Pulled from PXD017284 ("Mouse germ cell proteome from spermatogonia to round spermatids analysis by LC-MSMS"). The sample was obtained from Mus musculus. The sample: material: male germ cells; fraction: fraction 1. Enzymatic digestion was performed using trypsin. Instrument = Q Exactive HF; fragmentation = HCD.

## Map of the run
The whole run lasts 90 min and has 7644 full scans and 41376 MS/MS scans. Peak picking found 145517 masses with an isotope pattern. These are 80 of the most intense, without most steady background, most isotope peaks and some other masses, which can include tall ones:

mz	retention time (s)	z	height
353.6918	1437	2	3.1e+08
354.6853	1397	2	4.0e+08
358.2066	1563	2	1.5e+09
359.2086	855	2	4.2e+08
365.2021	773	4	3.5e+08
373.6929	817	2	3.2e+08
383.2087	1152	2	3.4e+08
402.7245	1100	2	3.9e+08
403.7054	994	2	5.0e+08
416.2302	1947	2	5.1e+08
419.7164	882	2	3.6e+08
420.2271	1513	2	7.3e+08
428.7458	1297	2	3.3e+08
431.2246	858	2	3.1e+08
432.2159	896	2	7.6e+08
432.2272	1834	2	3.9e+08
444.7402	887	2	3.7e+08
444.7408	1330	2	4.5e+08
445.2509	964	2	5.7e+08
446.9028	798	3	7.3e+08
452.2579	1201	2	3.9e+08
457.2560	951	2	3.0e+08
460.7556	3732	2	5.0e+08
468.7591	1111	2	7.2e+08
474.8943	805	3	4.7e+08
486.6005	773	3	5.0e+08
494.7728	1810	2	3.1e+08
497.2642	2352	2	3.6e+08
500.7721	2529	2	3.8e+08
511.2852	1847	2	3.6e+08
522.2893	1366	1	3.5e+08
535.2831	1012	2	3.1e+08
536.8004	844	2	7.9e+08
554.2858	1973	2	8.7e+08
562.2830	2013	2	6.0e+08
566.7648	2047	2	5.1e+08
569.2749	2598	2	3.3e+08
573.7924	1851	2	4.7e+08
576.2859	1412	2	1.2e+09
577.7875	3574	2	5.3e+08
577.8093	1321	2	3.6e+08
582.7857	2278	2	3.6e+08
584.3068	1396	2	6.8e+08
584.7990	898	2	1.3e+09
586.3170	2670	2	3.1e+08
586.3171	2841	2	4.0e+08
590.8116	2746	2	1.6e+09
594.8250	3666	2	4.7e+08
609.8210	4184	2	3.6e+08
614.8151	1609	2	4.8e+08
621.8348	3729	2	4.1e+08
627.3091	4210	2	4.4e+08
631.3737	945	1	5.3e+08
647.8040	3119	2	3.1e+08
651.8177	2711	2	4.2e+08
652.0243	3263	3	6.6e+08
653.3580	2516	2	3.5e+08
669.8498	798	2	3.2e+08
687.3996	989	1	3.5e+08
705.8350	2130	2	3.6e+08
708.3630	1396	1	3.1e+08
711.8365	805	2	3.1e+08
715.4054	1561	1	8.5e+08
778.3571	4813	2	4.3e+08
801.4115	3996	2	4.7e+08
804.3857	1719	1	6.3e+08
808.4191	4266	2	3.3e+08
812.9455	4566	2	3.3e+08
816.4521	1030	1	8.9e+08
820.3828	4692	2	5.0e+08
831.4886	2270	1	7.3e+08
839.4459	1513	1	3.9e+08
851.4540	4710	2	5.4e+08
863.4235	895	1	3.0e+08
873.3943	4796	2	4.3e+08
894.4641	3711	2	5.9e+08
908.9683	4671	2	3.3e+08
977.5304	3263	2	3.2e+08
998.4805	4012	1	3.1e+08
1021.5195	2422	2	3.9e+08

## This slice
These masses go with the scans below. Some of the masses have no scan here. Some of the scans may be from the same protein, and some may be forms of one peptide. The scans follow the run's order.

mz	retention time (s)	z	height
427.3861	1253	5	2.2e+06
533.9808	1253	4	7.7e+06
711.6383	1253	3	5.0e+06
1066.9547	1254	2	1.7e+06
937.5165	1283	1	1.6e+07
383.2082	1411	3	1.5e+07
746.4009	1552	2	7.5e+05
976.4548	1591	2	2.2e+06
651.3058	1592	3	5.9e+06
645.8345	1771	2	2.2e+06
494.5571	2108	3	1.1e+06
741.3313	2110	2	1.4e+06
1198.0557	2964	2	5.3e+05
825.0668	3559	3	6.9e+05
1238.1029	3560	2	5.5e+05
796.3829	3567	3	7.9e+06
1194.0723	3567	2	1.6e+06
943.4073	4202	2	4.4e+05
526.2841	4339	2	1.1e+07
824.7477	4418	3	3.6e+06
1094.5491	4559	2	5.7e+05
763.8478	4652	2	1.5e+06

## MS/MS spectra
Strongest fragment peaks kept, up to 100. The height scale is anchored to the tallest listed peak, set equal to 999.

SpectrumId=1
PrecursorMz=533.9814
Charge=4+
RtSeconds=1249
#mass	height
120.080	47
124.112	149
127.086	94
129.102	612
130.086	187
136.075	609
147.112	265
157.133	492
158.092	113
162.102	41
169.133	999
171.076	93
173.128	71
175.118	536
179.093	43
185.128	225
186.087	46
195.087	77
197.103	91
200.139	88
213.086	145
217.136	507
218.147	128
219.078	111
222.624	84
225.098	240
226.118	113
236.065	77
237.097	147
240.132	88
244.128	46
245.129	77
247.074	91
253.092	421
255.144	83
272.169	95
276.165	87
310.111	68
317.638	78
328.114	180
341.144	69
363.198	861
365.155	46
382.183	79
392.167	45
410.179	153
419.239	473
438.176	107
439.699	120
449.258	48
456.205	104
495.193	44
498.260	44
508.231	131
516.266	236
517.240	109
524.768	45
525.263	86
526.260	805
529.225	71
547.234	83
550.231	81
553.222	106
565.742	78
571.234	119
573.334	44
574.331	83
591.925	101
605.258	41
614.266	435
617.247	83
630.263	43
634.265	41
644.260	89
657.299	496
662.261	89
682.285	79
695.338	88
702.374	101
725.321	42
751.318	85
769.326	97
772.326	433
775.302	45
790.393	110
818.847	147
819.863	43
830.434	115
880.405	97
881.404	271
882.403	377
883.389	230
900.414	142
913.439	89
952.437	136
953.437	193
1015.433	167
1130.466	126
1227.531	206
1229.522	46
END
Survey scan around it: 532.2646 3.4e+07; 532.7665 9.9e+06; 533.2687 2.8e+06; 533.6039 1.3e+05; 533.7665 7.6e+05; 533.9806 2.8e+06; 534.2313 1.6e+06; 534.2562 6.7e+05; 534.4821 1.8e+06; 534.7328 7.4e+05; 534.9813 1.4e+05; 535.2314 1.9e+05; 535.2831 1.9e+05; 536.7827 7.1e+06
Annotated peaks: 136.075 immonium Y; 158.092 y1-17; 175.118 y1; 186.087 int. GQ; 195.087 int. HG; 197.103 int. SH-28; 213.086 int. PD; 217.136 a2; 219.078 int. MD-28; 225.098 int. SH; 244.128 int. DK; 245.129 b2; 247.074 int. MD; 253.092 int. DH; 276.165 y2; 310.111 int. DHG; 328.114 int. PDD; 363.198 y3; 410.179 int. HGQS; 456.205 int. PDDK; 508.231 y8^2+; 526.260 y4; 565.742 y9^2+; 571.234 int. PDDKD; 591.925 y15^3+; 605.258 y10-18^2+; 614.266 y10^2+; 617.247 b11^2+; 630.263 y16^3+; 657.299 y5; 682.285 b6; 751.318 b7-18; 769.326 b7; 772.326 y6; 818.847 y14^2+; 882.403 y7-18; 883.389 y7-17; 900.414 y7; 1015.433 y8; 1130.466 y9; 1227.531 y10
Top hit: LMDHGQSHPDDKDMYSTR (firm, 99%)
Protein: MICOS complex subunit Mic27 (Apool, Q78IK4)

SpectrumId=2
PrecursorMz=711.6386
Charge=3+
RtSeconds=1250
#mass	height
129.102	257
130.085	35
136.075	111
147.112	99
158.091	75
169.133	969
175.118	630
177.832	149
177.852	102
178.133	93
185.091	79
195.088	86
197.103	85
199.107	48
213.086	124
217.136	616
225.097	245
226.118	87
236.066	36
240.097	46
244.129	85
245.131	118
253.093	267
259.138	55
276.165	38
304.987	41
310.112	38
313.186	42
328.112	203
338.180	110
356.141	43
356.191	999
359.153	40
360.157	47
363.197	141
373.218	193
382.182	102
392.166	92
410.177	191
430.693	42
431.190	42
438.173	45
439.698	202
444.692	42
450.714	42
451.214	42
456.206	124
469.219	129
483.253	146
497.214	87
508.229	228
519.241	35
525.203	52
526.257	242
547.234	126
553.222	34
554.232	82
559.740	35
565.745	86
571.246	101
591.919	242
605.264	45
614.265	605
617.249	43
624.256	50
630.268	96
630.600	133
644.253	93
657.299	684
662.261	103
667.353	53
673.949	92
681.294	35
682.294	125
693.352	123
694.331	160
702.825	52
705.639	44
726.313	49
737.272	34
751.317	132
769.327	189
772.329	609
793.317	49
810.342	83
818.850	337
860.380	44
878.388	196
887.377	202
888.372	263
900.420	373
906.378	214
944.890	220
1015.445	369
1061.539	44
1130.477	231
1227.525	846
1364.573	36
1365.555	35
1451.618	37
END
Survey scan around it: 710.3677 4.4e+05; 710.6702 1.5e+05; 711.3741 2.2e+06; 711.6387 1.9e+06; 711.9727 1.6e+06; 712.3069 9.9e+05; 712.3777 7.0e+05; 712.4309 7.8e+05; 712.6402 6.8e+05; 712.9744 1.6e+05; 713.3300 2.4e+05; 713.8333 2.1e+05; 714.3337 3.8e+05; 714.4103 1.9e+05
Same neutral mass as scan 1, in a different charge state and at about the same time. The peaks in common include scan 1's y8^2+, y9, y9^2+, y10, y10^2+, y14^2+, y15^3+ and y16^3+.
Annotated peaks: 136.075 immonium Y; 158.091 y1-17; 175.118 y1; 185.091 int. PD-28; 195.088 int. HG; 197.103 int. SH-28; 213.086 int. PD; 217.136 a2; 225.097 int. SH; 244.129 int. DK; 245.131 b2; 253.093 int. DH; 259.138 y2-17; 276.165 y2; 310.112 int. DHG; 328.112 int. PDD; 359.153 int. DDK; 360.157 b3; 363.197 y3; 410.177 int. HGQS; 438.173 int. DHGQ; 444.692 b8-18^2+; 450.714 y7^2+; 451.214 y7^2+ 13C; 456.206 int. PDDK; 469.219 a4; 497.214 b4; 508.229 y8^2+; 526.257 y4; 554.232 b5; 559.740 b10^2+; 565.745 y9^2+; 591.919 y15^3+; 605.264 y10-18^2+; 614.265 y10^2+; 617.249 b11^2+; 630.268 y16^3+; 630.600 y16^3+ 13C; 657.299 y5; 681.294 b12^2+; 682.294 b6; 705.639 precursor-18^3+; 726.313 y12^2+; 751.317 b7-18; 769.327 b7; 772.329 y6; 810.342 y14-17^2+; 818.850 y14^2+; 878.388 y15-18^2+; 887.377 y15^2+; 888.372 b8-18; 900.420 y7; 906.378 b8; 944.890 y16^2+; 1015.445 y8; 1130.477 y9; 1227.525 y10; 1364.573 y11; 1451.618 y12
Top hit: LMDHGQSHPDDKDMYSTR (firm, 99%)
Protein: MICOS complex subunit Mic27 (Apool, Q78IK4)

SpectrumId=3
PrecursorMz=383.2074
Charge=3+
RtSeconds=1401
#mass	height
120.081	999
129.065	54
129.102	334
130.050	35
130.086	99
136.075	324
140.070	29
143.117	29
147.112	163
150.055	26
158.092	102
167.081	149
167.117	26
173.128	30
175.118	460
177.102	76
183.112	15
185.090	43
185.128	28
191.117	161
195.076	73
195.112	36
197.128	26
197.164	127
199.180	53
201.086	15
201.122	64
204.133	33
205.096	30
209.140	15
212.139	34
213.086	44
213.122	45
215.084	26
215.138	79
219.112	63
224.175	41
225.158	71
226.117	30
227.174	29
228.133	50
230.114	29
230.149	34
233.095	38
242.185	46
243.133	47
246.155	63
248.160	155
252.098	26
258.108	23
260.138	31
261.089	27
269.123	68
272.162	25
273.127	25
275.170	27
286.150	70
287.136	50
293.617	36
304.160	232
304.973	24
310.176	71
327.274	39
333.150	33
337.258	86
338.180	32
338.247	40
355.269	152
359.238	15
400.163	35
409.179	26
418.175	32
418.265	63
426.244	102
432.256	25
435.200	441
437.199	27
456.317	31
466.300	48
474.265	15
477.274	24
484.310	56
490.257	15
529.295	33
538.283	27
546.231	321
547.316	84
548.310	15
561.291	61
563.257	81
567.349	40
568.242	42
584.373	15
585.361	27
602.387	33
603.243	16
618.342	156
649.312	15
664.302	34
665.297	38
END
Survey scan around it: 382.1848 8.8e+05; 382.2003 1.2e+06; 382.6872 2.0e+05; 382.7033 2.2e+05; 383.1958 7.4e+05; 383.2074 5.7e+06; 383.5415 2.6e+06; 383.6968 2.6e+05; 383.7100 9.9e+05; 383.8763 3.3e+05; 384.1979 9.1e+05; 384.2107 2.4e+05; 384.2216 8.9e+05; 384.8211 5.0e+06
Annotated peaks: 158.092 y1-17; 175.118 y1; 224.175 b2-18; 225.158 b2-17; 242.185 b2; 273.127 y4-18^2+; 286.150 y2-18; 287.136 y2-17; 304.160 y2; 327.274 a3; 337.258 b3-18; 355.269 b3; 418.175 y3-17; 435.200 y3; 456.317 a4; 466.300 b4-18; 484.310 b4; 546.231 y4-17; 563.257 y4; 567.349 b5-18; 585.361 b5; 664.302 y5
Top hit: KLIETQMER (firm, 99%)
Protein: CCR4-NOT transcription complex subunit 3 (Cnot3, Q8K0V4)

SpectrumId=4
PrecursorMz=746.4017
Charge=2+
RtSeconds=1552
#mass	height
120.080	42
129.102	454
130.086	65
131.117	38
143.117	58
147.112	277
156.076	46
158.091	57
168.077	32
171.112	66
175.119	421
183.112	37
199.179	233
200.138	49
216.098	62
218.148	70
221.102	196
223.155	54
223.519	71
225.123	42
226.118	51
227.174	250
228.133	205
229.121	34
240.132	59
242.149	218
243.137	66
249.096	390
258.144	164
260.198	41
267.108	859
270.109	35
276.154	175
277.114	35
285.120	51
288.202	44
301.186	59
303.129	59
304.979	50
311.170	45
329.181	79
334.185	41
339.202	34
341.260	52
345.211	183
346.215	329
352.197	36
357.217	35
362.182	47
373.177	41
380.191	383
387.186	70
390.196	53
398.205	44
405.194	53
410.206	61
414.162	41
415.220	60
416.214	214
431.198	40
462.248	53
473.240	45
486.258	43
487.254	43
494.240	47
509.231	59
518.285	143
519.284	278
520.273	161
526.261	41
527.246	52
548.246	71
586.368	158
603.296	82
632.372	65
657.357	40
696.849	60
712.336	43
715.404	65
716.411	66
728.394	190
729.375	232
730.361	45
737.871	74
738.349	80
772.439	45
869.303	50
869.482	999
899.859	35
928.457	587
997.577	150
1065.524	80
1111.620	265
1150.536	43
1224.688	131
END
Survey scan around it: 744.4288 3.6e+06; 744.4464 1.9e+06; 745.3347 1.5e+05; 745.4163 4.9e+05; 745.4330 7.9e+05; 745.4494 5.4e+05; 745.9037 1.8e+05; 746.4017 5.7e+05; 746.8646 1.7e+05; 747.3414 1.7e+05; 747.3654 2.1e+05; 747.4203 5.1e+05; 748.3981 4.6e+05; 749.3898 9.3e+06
Annotated peaks: 158.091 y1-17; 175.119 y1; 249.096 b2-18; 267.108 b2; 352.197 a3; 362.182 b3-18; 380.191 b3; 494.240 b4; 586.368 y5; 772.439 y7; 869.482 y8; 997.577 y9; 1111.620 y10; 1224.688 y11
Top hit: EHINKPADVIQAR via the M+1 peak (firm, 99%)
Protein: DnaJ homolog subfamily C member 16 (Dnajc16, Q80TN4)

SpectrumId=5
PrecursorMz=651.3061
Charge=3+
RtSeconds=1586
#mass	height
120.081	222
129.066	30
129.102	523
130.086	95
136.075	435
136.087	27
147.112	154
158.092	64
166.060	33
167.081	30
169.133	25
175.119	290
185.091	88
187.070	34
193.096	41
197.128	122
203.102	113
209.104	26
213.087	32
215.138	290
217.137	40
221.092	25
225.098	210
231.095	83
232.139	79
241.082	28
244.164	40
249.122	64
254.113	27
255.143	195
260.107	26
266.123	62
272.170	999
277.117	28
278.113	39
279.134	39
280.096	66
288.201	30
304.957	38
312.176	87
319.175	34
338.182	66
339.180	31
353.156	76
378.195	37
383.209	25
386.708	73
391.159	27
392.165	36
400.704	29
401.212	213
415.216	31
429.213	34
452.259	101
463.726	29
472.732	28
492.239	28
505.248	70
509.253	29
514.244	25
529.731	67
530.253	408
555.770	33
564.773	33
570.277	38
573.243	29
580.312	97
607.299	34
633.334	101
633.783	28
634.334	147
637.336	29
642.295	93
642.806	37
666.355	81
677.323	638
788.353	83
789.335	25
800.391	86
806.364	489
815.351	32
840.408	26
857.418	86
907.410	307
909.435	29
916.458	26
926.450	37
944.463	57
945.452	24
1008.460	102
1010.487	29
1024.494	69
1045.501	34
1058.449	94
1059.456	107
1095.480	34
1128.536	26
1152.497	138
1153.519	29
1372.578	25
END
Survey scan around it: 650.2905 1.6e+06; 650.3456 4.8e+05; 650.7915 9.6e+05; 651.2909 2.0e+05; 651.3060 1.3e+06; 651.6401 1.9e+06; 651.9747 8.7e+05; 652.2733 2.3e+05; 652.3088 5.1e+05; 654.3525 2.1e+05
Annotated peaks: 120.081 immonium F; 136.075 immonium Y; 158.092 y1-17; 175.119 y1; 185.091 int. TT-18; 193.096 int. GY-28; 203.102 int. TT; 213.087 int. TE-18; 221.092 int. GY; 225.098 int. SH; 231.095 int. TE; 249.122 int. EF-28; 255.143 y2-17; 266.123 int. HQ; 272.170 y2; 277.117 int. EF; 278.113 int. GYG; 319.175 b6^2+; 353.156 int. SHQ; 383.209 y3-18; 400.704 b7^2+; 401.212 y3; 429.213 b8^2+; 452.259 b4; 463.726 b9-18^2+; 472.732 b9^2+; 514.244 b10-18^2+; 530.253 y4; 564.773 b11-18^2+; 580.312 b5; 637.336 b6; 677.323 y5; 788.353 y6-18; 789.335 y6-17; 800.391 b7; 806.364 y6; 840.408 b8-17; 857.418 b8; 907.410 y7; 916.458 a9; 926.450 b9-18; 944.463 b9; 1008.460 y8; 1045.501 b10; 1095.480 y9; 1128.536 b11-18; 1152.497 y10; 1372.578 y12
Top hit: KVSHQGYGSTTEFEEPR (firm, 99%)
Protein: Alpha-2-macroglobulin receptor-associated protein (Lrpap1, P55302)

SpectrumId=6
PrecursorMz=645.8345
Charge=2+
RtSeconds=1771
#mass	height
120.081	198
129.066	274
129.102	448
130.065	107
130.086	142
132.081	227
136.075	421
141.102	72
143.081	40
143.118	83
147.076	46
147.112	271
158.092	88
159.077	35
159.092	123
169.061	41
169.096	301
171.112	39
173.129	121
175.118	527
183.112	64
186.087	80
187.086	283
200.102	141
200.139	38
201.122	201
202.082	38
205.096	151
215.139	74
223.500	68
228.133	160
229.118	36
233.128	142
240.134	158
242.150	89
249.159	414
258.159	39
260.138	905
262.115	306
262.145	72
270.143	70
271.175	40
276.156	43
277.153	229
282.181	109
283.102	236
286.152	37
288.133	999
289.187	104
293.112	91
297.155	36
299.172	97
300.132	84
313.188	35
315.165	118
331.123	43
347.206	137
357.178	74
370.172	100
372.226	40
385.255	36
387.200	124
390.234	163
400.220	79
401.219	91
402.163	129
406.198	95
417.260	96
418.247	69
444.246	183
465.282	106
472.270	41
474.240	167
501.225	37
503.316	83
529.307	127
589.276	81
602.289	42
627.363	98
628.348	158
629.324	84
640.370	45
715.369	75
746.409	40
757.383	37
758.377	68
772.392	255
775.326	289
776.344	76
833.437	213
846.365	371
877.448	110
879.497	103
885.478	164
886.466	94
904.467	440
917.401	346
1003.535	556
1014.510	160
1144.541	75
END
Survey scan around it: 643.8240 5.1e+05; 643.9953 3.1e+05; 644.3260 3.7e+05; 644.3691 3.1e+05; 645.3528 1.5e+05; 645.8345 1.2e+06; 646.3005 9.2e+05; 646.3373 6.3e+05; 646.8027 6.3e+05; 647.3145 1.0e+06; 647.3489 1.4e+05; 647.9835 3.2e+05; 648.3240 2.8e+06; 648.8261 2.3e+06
Annotated peaks: 129.102 y1-18; 130.086 y1-17; 147.112 y1; 159.092 immonium W; 260.138 a2; 288.133 b2; 331.123 int. SNE; 357.178 int. NEI; 372.226 y3-18; 387.200 b3; 390.234 y3; 402.163 int. ASNE; 503.316 y4; 746.409 y6; 833.437 y7; 886.466 y8-18; 904.467 y8; 1003.535 y9; 1144.541 b10
Top hit: TWVASNEIKDK (firm, 99%)
Protein: CCR4-NOT transcription complex subunit 3 (Cnot3, Q8K0V4)

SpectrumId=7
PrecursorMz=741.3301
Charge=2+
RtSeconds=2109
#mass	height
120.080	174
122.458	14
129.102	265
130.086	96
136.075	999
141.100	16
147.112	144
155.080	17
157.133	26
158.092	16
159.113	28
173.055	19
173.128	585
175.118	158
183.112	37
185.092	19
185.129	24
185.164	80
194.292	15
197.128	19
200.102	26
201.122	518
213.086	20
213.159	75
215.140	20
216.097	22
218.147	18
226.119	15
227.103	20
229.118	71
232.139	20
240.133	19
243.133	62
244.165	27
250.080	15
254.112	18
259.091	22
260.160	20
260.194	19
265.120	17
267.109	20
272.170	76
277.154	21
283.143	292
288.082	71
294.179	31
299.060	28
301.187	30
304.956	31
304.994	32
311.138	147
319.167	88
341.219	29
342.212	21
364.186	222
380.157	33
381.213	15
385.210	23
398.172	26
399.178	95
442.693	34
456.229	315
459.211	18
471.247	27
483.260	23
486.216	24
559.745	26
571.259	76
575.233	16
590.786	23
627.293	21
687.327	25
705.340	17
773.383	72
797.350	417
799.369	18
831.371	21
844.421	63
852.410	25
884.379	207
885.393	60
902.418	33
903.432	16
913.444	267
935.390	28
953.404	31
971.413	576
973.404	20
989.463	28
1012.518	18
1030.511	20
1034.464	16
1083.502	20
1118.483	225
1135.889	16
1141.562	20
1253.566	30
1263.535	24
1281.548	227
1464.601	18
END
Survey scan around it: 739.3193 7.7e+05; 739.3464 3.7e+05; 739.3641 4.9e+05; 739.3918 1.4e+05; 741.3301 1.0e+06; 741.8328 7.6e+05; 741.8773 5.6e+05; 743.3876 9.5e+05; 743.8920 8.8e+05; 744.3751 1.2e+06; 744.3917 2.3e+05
Annotated peaks: 120.080 immonium F; 136.075 immonium Y; 158.092 y1-17; 173.128 a2; 175.118 y1; 183.112 b2-18; 185.092 int. SP; 201.122 b2; 227.103 int. PE; 232.139 y2; 277.154 int. IY; 283.143 int. YF-28; 311.138 int. YF; 319.167 y3; 364.186 b3; 380.157 int. YFS-18; 398.172 int. YFS; 399.178 y7^2+; 442.693 y8^2+; 456.229 y4; 486.216 y9^2+; 559.745 y10^2+; 571.259 y5; 797.350 y7; 884.379 y8; 953.404 y9-18; 971.413 y9; 1118.483 y10; 1263.535 y11-18; 1281.548 y11
Top hit: SIYFSSPEDHSGR (firm, 99%)
Protein: DNA-3-methyladenine glycosylase (Mpg, Q04841)

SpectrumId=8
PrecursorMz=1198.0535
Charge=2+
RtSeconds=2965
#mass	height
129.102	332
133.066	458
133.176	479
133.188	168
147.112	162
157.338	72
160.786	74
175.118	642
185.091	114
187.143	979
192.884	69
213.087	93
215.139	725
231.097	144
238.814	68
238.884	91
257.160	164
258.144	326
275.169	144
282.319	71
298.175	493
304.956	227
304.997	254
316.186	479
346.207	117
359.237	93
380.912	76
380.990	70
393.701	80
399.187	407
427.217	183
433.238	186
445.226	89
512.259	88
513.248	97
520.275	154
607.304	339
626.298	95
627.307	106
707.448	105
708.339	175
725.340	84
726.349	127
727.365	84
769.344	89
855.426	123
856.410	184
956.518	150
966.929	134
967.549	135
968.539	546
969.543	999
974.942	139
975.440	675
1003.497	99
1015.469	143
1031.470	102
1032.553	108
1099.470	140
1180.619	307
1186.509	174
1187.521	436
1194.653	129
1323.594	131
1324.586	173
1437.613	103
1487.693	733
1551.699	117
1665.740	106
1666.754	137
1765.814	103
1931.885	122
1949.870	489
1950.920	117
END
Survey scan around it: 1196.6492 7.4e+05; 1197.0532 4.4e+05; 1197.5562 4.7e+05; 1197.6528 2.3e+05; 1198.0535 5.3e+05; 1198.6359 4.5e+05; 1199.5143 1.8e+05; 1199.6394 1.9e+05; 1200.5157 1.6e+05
Annotated peaks: 129.102 y1-18; 147.112 y1; 187.143 a2; 215.139 b2; 257.160 y2-18; 258.144 y2-17; 275.169 y2; 298.175 b3-18; 316.186 b3; 346.207 y3; 399.187 int. PSVD; 427.217 b4-18; 433.238 y4; 445.226 b4; 520.275 y5; 607.304 y6; 708.339 y7; 855.426 y8; 974.942 y18^2+; 975.440 y18^2+ 13C; 1015.469 b19-18^2+; 1099.470 y10; 1186.509 y11; 1187.521 y11 13C; 1323.594 y12; 1324.586 y12 13C; 1437.613 y13; 1665.740 y15; 1666.754 y15 13C; 1931.885 y18-17
Top hit: TLTEPSVDLNHSEDFTSSSAQK via the M+2 peak (good, 85%); or TLTEPSVDLN[Deamidated]HSEDFTSSSAQK via the M+1 peak (speculative, 15%)
Deamidation and a 13C precursor both add about 1 Da.
Protein: Rapamycin-insensitive companion of mTOR (Rictor, Q6QI06)

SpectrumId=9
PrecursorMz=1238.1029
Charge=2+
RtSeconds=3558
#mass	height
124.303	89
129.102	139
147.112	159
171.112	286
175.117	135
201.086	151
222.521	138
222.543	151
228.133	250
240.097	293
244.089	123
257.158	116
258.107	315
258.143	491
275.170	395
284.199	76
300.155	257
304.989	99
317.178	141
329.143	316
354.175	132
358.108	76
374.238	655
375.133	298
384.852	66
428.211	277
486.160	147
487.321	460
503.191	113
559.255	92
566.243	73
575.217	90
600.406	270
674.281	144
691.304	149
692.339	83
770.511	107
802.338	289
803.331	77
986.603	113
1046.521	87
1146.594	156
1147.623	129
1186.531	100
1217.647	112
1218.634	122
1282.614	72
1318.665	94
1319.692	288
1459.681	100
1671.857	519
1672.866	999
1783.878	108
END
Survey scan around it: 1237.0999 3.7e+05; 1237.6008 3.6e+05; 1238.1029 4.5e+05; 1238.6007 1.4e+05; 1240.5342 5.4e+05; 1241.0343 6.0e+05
Annotated peaks: 129.102 y1-18; 147.112 y1; 171.112 b2; 201.086 int. AE; 228.133 int. VQ; 240.097 int. EQ-18; 257.158 y2-18; 258.107 int. EQ; 258.143 y2-17; 275.170 y2; 284.199 int. GLL; 300.155 b3; 329.143 int. AEQ; 354.175 int. QPQ; 374.238 y3; 375.133 int. QMD; 428.211 b4; 487.321 y4; 503.191 int. QMDQ; 559.255 b5; 600.406 y5; 674.281 b6; 770.511 y7; 802.338 b7; 1217.647 y11; 1671.857 y15; 1672.866 y15 13C
Top hit: VAEQMDQPQQTAC[Carbamidomethyl]SEGLLIVQK via the M+2 peak (firm, 98%)
Protein: DNA-3-methyladenine glycosylase (Mpg, Q04841)

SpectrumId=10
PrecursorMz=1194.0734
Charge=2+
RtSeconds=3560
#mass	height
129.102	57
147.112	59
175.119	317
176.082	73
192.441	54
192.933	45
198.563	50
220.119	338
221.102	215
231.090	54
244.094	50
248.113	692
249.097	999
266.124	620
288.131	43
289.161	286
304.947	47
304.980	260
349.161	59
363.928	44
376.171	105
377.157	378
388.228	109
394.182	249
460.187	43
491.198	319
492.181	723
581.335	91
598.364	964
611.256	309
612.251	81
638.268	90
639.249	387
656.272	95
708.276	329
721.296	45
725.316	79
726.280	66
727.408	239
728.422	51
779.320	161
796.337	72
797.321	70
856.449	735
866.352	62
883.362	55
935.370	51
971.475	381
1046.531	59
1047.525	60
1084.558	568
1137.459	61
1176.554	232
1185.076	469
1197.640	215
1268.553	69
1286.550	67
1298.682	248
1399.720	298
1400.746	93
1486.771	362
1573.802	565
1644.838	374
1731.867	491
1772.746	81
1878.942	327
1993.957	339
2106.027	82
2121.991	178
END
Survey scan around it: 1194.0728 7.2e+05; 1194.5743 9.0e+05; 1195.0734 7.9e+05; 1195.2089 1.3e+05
Annotated peaks: 175.119 y1; 244.094 int. QD; 248.113 b2-18; 249.097 b2-17; 266.124 b2; 289.161 y2; 376.171 b3-18; 377.157 b3-17; 388.228 y3; 394.182 b3; 491.198 b4-18; 492.181 b4-17; 581.335 y5-17; 598.364 y5; 638.268 b5-18; 639.249 b5-17; 656.272 b5; 726.280 b6-17; 727.408 y6; 796.337 b7-18; 797.321 b7-17; 856.449 y7; 883.362 b8-18; 971.475 y8; 1084.558 y9; 1185.076 precursor-18^2+; 1197.640 y10; 1286.550 b12-17; 1298.682 y11; 1486.771 y13; 1573.802 y14; 1644.838 y15; 1731.867 y16; 1772.746 b16-17; 1878.942 y17; 1993.957 y18
Top hit: QHQDFSASSTTILDEEPIVNR (firm, 99%)
Protein: U4/U6.U5 tri-snRNP-associated protein 1 (Sart1, Q9Z315)

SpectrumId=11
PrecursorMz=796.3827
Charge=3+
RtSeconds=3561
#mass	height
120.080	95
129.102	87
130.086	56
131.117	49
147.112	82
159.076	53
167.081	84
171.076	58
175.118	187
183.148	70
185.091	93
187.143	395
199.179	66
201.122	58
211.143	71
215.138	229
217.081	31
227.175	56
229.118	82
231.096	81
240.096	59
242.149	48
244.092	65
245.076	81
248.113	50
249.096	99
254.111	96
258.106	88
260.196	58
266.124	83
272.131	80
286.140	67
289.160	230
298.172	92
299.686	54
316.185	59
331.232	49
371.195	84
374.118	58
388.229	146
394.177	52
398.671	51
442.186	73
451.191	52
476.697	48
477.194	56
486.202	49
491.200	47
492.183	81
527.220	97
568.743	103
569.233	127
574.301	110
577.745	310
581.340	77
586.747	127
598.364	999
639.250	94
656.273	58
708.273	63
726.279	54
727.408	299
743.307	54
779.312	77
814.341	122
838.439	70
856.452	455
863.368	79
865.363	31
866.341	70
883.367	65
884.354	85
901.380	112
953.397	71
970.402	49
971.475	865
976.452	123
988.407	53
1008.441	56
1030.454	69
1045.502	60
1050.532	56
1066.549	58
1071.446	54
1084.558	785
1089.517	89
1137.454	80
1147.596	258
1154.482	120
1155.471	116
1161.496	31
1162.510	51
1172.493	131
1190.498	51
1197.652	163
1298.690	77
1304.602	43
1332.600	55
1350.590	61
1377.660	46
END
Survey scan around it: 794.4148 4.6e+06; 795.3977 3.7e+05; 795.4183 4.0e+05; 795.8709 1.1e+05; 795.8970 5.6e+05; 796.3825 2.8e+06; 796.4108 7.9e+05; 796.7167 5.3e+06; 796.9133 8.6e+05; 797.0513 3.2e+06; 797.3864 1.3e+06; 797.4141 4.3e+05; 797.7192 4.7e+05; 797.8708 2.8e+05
The same neutral mass as scan 10, at another charge and at about the same time. The peaks in common include scan 10's y3, y5, y6, y7, y8, y9, y10 and y11.
Annotated peaks: 120.080 immonium F; 159.076 int. SA; 175.118 y1; 183.148 int. PI-28; 187.143 int. TI-28; 199.179 int. IL-28; 201.122 int. LD-28; 211.143 int. PI; 215.138 int. TI; 217.081 int. DE-28; 227.175 int. IL; 229.118 int. LD; 244.092 int. QD; 245.076 int. DE; 248.113 b2-18; 249.096 b2-17; 266.124 b2; 272.131 y2-17; 289.160 y2; 298.172 int. TTI-18; 299.686 y5^2+; 316.185 int. TTI; 374.118 int. DEE; 388.229 y3; 394.177 b3; 398.671 b7-18^2+; 442.186 b8-18^2+; 451.191 b8^2+; 491.200 b4-18; 492.183 b4-17; 581.340 y5-17; 586.747 b11-18^2+; 598.364 y5; 639.250 b5-17; 656.273 b5; 726.279 b6-17; 727.408 y6; 743.307 b6; 814.341 b7; 838.439 y7-18; 856.452 y7; 883.367 b8-18; 884.354 b8-17; 901.380 b8; 970.402 b9-18; 971.475 y8; 988.407 b9; 1066.549 y9-18; 1071.446 b10-18; 1084.558 y9; 1162.510 a11; 1172.493 b11-18; 1190.498 b11; 1197.652 y10; 1298.690 y11
Top hit: QHQDFSASSTTILDEEPIVNR (firm, 99%)
Protein: U4/U6.U5 tri-snRNP-associated protein 1 (Sart1, Q9Z315)

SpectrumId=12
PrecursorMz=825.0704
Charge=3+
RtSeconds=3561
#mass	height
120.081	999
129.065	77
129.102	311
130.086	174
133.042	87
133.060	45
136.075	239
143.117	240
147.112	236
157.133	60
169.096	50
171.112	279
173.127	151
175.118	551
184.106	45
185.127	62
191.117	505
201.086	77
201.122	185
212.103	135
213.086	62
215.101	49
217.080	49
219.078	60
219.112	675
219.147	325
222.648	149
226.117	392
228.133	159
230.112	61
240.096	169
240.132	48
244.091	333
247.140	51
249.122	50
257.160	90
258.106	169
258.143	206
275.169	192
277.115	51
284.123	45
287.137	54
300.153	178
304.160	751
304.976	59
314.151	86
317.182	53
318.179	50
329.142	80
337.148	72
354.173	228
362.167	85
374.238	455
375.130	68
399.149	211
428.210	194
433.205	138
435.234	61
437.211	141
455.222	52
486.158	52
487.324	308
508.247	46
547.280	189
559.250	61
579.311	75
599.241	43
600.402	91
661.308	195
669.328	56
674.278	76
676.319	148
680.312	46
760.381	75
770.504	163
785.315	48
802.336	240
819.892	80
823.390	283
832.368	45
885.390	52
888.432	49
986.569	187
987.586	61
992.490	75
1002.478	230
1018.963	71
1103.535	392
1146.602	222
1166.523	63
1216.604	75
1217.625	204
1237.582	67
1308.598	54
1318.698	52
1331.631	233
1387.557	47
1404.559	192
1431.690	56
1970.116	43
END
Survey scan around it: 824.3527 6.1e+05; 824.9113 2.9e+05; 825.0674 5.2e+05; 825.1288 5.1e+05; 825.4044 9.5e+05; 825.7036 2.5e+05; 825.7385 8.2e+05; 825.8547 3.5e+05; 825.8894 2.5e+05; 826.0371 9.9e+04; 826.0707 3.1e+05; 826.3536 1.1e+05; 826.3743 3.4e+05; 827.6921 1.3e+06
Annotated peaks: 129.102 y1-18; 130.086 y1-17; 133.042 immonium C(cam); 143.117 a2; 147.112 y1; 171.112 b2; 257.160 y2-18; 258.143 y2-17; 275.169 y2; 300.153 b3; 329.142 int. AEQ; 354.173 int. QPQ; 374.238 y3; 375.130 int. QMD; 428.210 b4; 455.222 int. PQQT; 487.324 y4; 559.250 b5; 600.402 y5; 674.278 b6; 770.504 y7; 785.315 b7-17; 802.336 b7; 986.569 y9; 1146.602 y10; 1318.698 y12
Top hit: VAEQMDQPQQTAC[Carbamidomethyl]SEGLLIVQK (firm, 99%)
Protein: DNA-3-methyladenine glycosylase (Mpg, Q04841)

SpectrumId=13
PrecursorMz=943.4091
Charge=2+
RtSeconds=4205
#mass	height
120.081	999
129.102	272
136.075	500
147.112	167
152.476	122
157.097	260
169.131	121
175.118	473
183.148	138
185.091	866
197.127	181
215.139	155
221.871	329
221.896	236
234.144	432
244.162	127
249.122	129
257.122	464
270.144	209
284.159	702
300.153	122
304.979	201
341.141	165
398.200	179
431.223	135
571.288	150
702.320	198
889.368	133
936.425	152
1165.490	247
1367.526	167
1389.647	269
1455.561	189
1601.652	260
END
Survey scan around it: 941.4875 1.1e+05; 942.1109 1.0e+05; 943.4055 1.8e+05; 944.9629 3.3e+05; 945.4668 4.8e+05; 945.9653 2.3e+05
Annotated peaks: 120.081 immonium F; 129.102 y1-18; 147.112 y1; 157.097 a2; 185.091 b2; 197.127 int. PV; 234.144 y2; 284.159 b3; 431.223 b4; 571.288 b6-18; 702.320 b7-18; 889.368 y7; 1601.652 y13
Top hit: SPVFSAMFEHEMEESK via the M+1 peak (good, 90%)
Protein: Speckle-type POZ protein (Spop, Q6ZWS8)

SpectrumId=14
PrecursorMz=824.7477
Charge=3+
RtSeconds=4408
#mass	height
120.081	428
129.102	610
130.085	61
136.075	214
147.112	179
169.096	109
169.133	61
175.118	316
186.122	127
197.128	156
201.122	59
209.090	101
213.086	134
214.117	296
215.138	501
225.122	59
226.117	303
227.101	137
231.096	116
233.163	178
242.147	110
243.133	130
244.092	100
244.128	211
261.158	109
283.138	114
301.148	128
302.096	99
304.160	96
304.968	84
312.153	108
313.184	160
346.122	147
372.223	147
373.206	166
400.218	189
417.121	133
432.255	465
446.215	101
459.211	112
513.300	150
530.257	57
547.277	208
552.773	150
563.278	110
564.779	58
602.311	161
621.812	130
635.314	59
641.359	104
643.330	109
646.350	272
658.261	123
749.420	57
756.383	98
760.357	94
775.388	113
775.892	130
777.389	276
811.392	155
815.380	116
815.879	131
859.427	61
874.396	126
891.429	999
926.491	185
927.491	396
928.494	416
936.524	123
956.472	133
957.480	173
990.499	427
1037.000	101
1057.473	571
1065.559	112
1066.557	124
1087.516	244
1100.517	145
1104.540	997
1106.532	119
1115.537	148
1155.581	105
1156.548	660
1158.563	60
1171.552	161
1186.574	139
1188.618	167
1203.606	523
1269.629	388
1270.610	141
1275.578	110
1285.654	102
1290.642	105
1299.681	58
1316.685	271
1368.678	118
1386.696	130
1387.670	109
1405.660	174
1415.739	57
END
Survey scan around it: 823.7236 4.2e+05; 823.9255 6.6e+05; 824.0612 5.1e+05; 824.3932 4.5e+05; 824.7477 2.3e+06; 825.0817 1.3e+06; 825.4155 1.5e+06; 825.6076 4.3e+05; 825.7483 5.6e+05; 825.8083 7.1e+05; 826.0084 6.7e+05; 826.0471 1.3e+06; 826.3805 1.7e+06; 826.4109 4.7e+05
Annotated peaks: 175.118 y1; 186.122 int. KG; 214.117 int. VN; 226.117 b2-18; 227.101 b2-17; 242.147 int. LQ; 244.092 int. QD; 244.128 b2; 283.138 b3-18; 301.148 b3; 302.096 int. DGE; 304.160 y2; 313.184 int. VNV; 372.223 a4; 400.218 b4; 417.121 int. DGED; 432.255 y3; 446.215 y7^2+; 513.300 b5; 530.257 y4-17; 547.277 y4; 552.773 y9^2+; 602.311 y10^2+; 635.314 b12^2+; 641.359 b6; 646.350 y5; 756.383 b7; 760.357 y6-17; 777.389 y6; 874.396 y7-17; 891.429 y7; 990.499 y8; 1037.000 y18^2+; 1057.473 b10; 1087.516 y9-17; 1104.540 y9; 1106.532 y20-17^2+; 1156.548 b11; 1186.574 y10-17; 1203.606 y10; 1269.629 b12; 1299.681 y11-17; 1316.685 y11; 1368.678 b13; 1415.739 y12
Top hit: DKGVLQDGEDVLVNVNMVDKER (firm, 99%)
Protein: U4/U6.U5 tri-snRNP-associated protein 1 (Sart1, Q9Z315)

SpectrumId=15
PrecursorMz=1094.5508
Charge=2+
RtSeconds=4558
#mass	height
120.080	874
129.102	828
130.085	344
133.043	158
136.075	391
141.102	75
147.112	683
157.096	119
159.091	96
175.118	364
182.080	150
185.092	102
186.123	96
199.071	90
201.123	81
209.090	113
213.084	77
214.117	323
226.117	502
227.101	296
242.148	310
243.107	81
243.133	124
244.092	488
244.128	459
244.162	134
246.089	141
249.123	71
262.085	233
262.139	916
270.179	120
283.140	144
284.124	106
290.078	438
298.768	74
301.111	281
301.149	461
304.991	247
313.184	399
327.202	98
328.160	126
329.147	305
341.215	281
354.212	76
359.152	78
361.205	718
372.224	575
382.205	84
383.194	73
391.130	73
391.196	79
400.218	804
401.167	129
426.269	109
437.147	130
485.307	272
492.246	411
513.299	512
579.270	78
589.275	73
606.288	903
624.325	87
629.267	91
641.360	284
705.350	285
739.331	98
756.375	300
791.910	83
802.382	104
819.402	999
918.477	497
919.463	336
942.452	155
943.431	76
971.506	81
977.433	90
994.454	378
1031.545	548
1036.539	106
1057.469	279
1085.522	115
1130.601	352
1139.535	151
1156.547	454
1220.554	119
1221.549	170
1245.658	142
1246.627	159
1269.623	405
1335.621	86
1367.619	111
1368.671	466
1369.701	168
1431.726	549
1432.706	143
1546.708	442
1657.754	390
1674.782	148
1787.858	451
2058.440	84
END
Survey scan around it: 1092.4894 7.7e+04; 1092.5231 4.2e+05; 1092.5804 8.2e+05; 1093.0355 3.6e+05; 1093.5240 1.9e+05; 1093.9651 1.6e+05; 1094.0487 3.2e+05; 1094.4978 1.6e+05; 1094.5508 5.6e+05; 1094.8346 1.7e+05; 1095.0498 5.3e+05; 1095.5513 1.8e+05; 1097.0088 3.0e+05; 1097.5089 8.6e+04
Annotated peaks: 129.102 y1-18; 130.085 y1-17; 147.112 y1; 157.096 int. GV; 186.123 int. KG; 214.117 int. VN; 226.117 b2-18; 227.101 b2-17; 242.148 int. LQ; 244.092 int. QD; 244.128 b2; 246.089 int. NM; 262.139 y2; 270.179 int. GVL; 283.140 b3-18; 284.124 b3-17; 301.111 int. QDG; 301.149 b3; 313.184 int. VNV; 327.202 int. LVN; 328.160 int. NVN; 341.215 int. VLQ; 361.205 y3; 372.224 a4; 382.205 b4-18; 383.194 b4-17; 400.218 b4; 401.167 int. GEDV; 426.269 int. VLVN; 485.307 a5; 492.246 y4; 513.299 b5; 589.275 y5-17; 606.288 y5; 624.325 b6-17; 641.360 b6; 705.350 y6; 756.375 b7; 802.382 y7-17; 819.402 y7; 918.477 y8; 942.452 b9; 1031.545 y9; 1036.539 y19^2+; 1057.469 b10; 1085.522 precursor-17^2+; 1139.535 b11-17; 1156.547 b11; 1245.658 y11; 1269.623 b12; 1431.726 y13; 1657.754 y15-17; 1674.782 y15; 1787.858 y16
Top hit: DKGVLQDGEDVLVNVNMVDK via the M+1 peak (firm, 99%)
Protein: U4/U6.U5 tri-snRNP-associated protein 1 (Sart1, Q9Z315)

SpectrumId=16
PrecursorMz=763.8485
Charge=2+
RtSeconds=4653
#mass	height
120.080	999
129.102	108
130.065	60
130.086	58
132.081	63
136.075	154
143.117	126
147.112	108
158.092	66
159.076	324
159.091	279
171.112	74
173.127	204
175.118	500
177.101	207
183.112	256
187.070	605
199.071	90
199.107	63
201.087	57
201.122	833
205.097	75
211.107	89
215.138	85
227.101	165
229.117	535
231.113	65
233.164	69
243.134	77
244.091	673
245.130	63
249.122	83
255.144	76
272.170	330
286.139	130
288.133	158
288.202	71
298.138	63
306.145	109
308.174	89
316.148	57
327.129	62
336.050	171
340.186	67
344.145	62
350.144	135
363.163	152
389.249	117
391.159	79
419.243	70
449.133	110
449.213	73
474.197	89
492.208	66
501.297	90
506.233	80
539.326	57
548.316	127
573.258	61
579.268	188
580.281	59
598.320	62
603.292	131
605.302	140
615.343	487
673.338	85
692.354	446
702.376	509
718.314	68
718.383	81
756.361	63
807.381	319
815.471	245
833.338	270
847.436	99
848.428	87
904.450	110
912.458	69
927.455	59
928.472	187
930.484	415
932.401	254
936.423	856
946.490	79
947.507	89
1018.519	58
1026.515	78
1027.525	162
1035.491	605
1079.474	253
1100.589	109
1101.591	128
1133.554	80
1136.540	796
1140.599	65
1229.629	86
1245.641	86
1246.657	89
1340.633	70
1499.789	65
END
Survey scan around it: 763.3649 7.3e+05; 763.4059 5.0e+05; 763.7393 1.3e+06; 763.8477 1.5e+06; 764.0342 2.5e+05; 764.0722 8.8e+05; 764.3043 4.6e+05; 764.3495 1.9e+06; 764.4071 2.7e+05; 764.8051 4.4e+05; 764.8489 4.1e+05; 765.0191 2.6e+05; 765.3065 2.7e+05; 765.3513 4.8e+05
Annotated peaks: 120.080 immonium F; 158.092 y1-17; 159.076 a2; 175.118 y1; 187.070 b2; 244.091 b3; 288.133 int. GFT-18; 288.202 y2; 306.145 int. GFT; 344.145 int. VED; 363.163 a4; 391.159 b4; 419.243 y3; 474.197 b5-18; 492.208 b5; 573.258 b6-18; 579.268 y4; 692.354 y5; 807.381 y6; 936.423 y7; 1035.491 y8; 1136.540 y9; 1340.633 y11
Top hit: DAGFTVEDIC[Carbamidomethyl]MLR (firm, 99%)
Protein: Phosphatidylinositol-3,5-bisphosphate 3-phosphatase MTMR14 (Mtmr14, Q8VEL2)

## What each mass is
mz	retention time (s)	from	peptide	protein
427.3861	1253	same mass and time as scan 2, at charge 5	LMDHGQSHPDDKDMYSTR	Apool
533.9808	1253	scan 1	LMDHGQSHPDDKDMYSTR	Apool
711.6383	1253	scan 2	LMDHGQSHPDDKDMYSTR	Apool
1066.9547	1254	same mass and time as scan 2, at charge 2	LMDHGQSHPDDKDMYSTR	Apool
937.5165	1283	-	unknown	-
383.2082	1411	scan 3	KLIETQMER	Cnot3
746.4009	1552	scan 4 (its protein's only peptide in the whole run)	EHINKPADVIQAR via the M+1 peak	Dnajc16 (rests on one peptide)
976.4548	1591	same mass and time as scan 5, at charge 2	KVSHQGYGSTTEFEEPR	Lrpap1
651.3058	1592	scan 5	KVSHQGYGSTTEFEEPR	Lrpap1
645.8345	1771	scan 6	TWVASNEIKDK	Cnot3
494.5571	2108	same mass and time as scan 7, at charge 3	SIYFSSPEDHSGR	Mpg
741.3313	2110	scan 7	SIYFSSPEDHSGR	Mpg
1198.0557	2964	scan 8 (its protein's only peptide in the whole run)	TLTEPSVDLNHSEDFTSSSAQK via the M+2 peak	Rictor (rests on one peptide)
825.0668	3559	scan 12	VAEQMDQPQQTAC[Carbamidomethyl]SEGLLIVQK	Mpg
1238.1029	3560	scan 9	VAEQMDQPQQTAC[Carbamidomethyl]SEGLLIVQK via the M+2 peak	Mpg
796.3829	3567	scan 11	QHQDFSASSTTILDEEPIVNR	Sart1
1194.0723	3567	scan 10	QHQDFSASSTTILDEEPIVNR	Sart1
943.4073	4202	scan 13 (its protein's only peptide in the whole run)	SPVFSAMFEHEMEESK via the M+1 peak	Spop (rests on one peptide)
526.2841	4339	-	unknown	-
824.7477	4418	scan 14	DKGVLQDGEDVLVNVNMVDKER	Sart1
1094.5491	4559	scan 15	DKGVLQDGEDVLVNVNMVDK via the M+1 peak	Sart1
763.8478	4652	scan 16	DAGFTVEDIC[Carbamidomethyl]MLR	Mtmr14

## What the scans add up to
- Scans 3 and 6: 2 peptides of CCR4-NOT transcription complex subunit 3 (Cnot3, Q8K0V4). These scans cover residues 64-74 and 82-90 of its 751 residues.
- Scans 7, 9 and 12: 2 peptides of DNA-3-methyladenine glycosylase (Mpg, Q04841). These scans cover residues 93-105 and 312-333 of its 333 residues.
- Scans 10, 11, 14 and 15: 3 peptides of U4/U6.U5 tri-snRNP-associated protein 1 (Sart1, Q9Z315). These scans cover residues 278-299 and 622-642 of its 806 residues.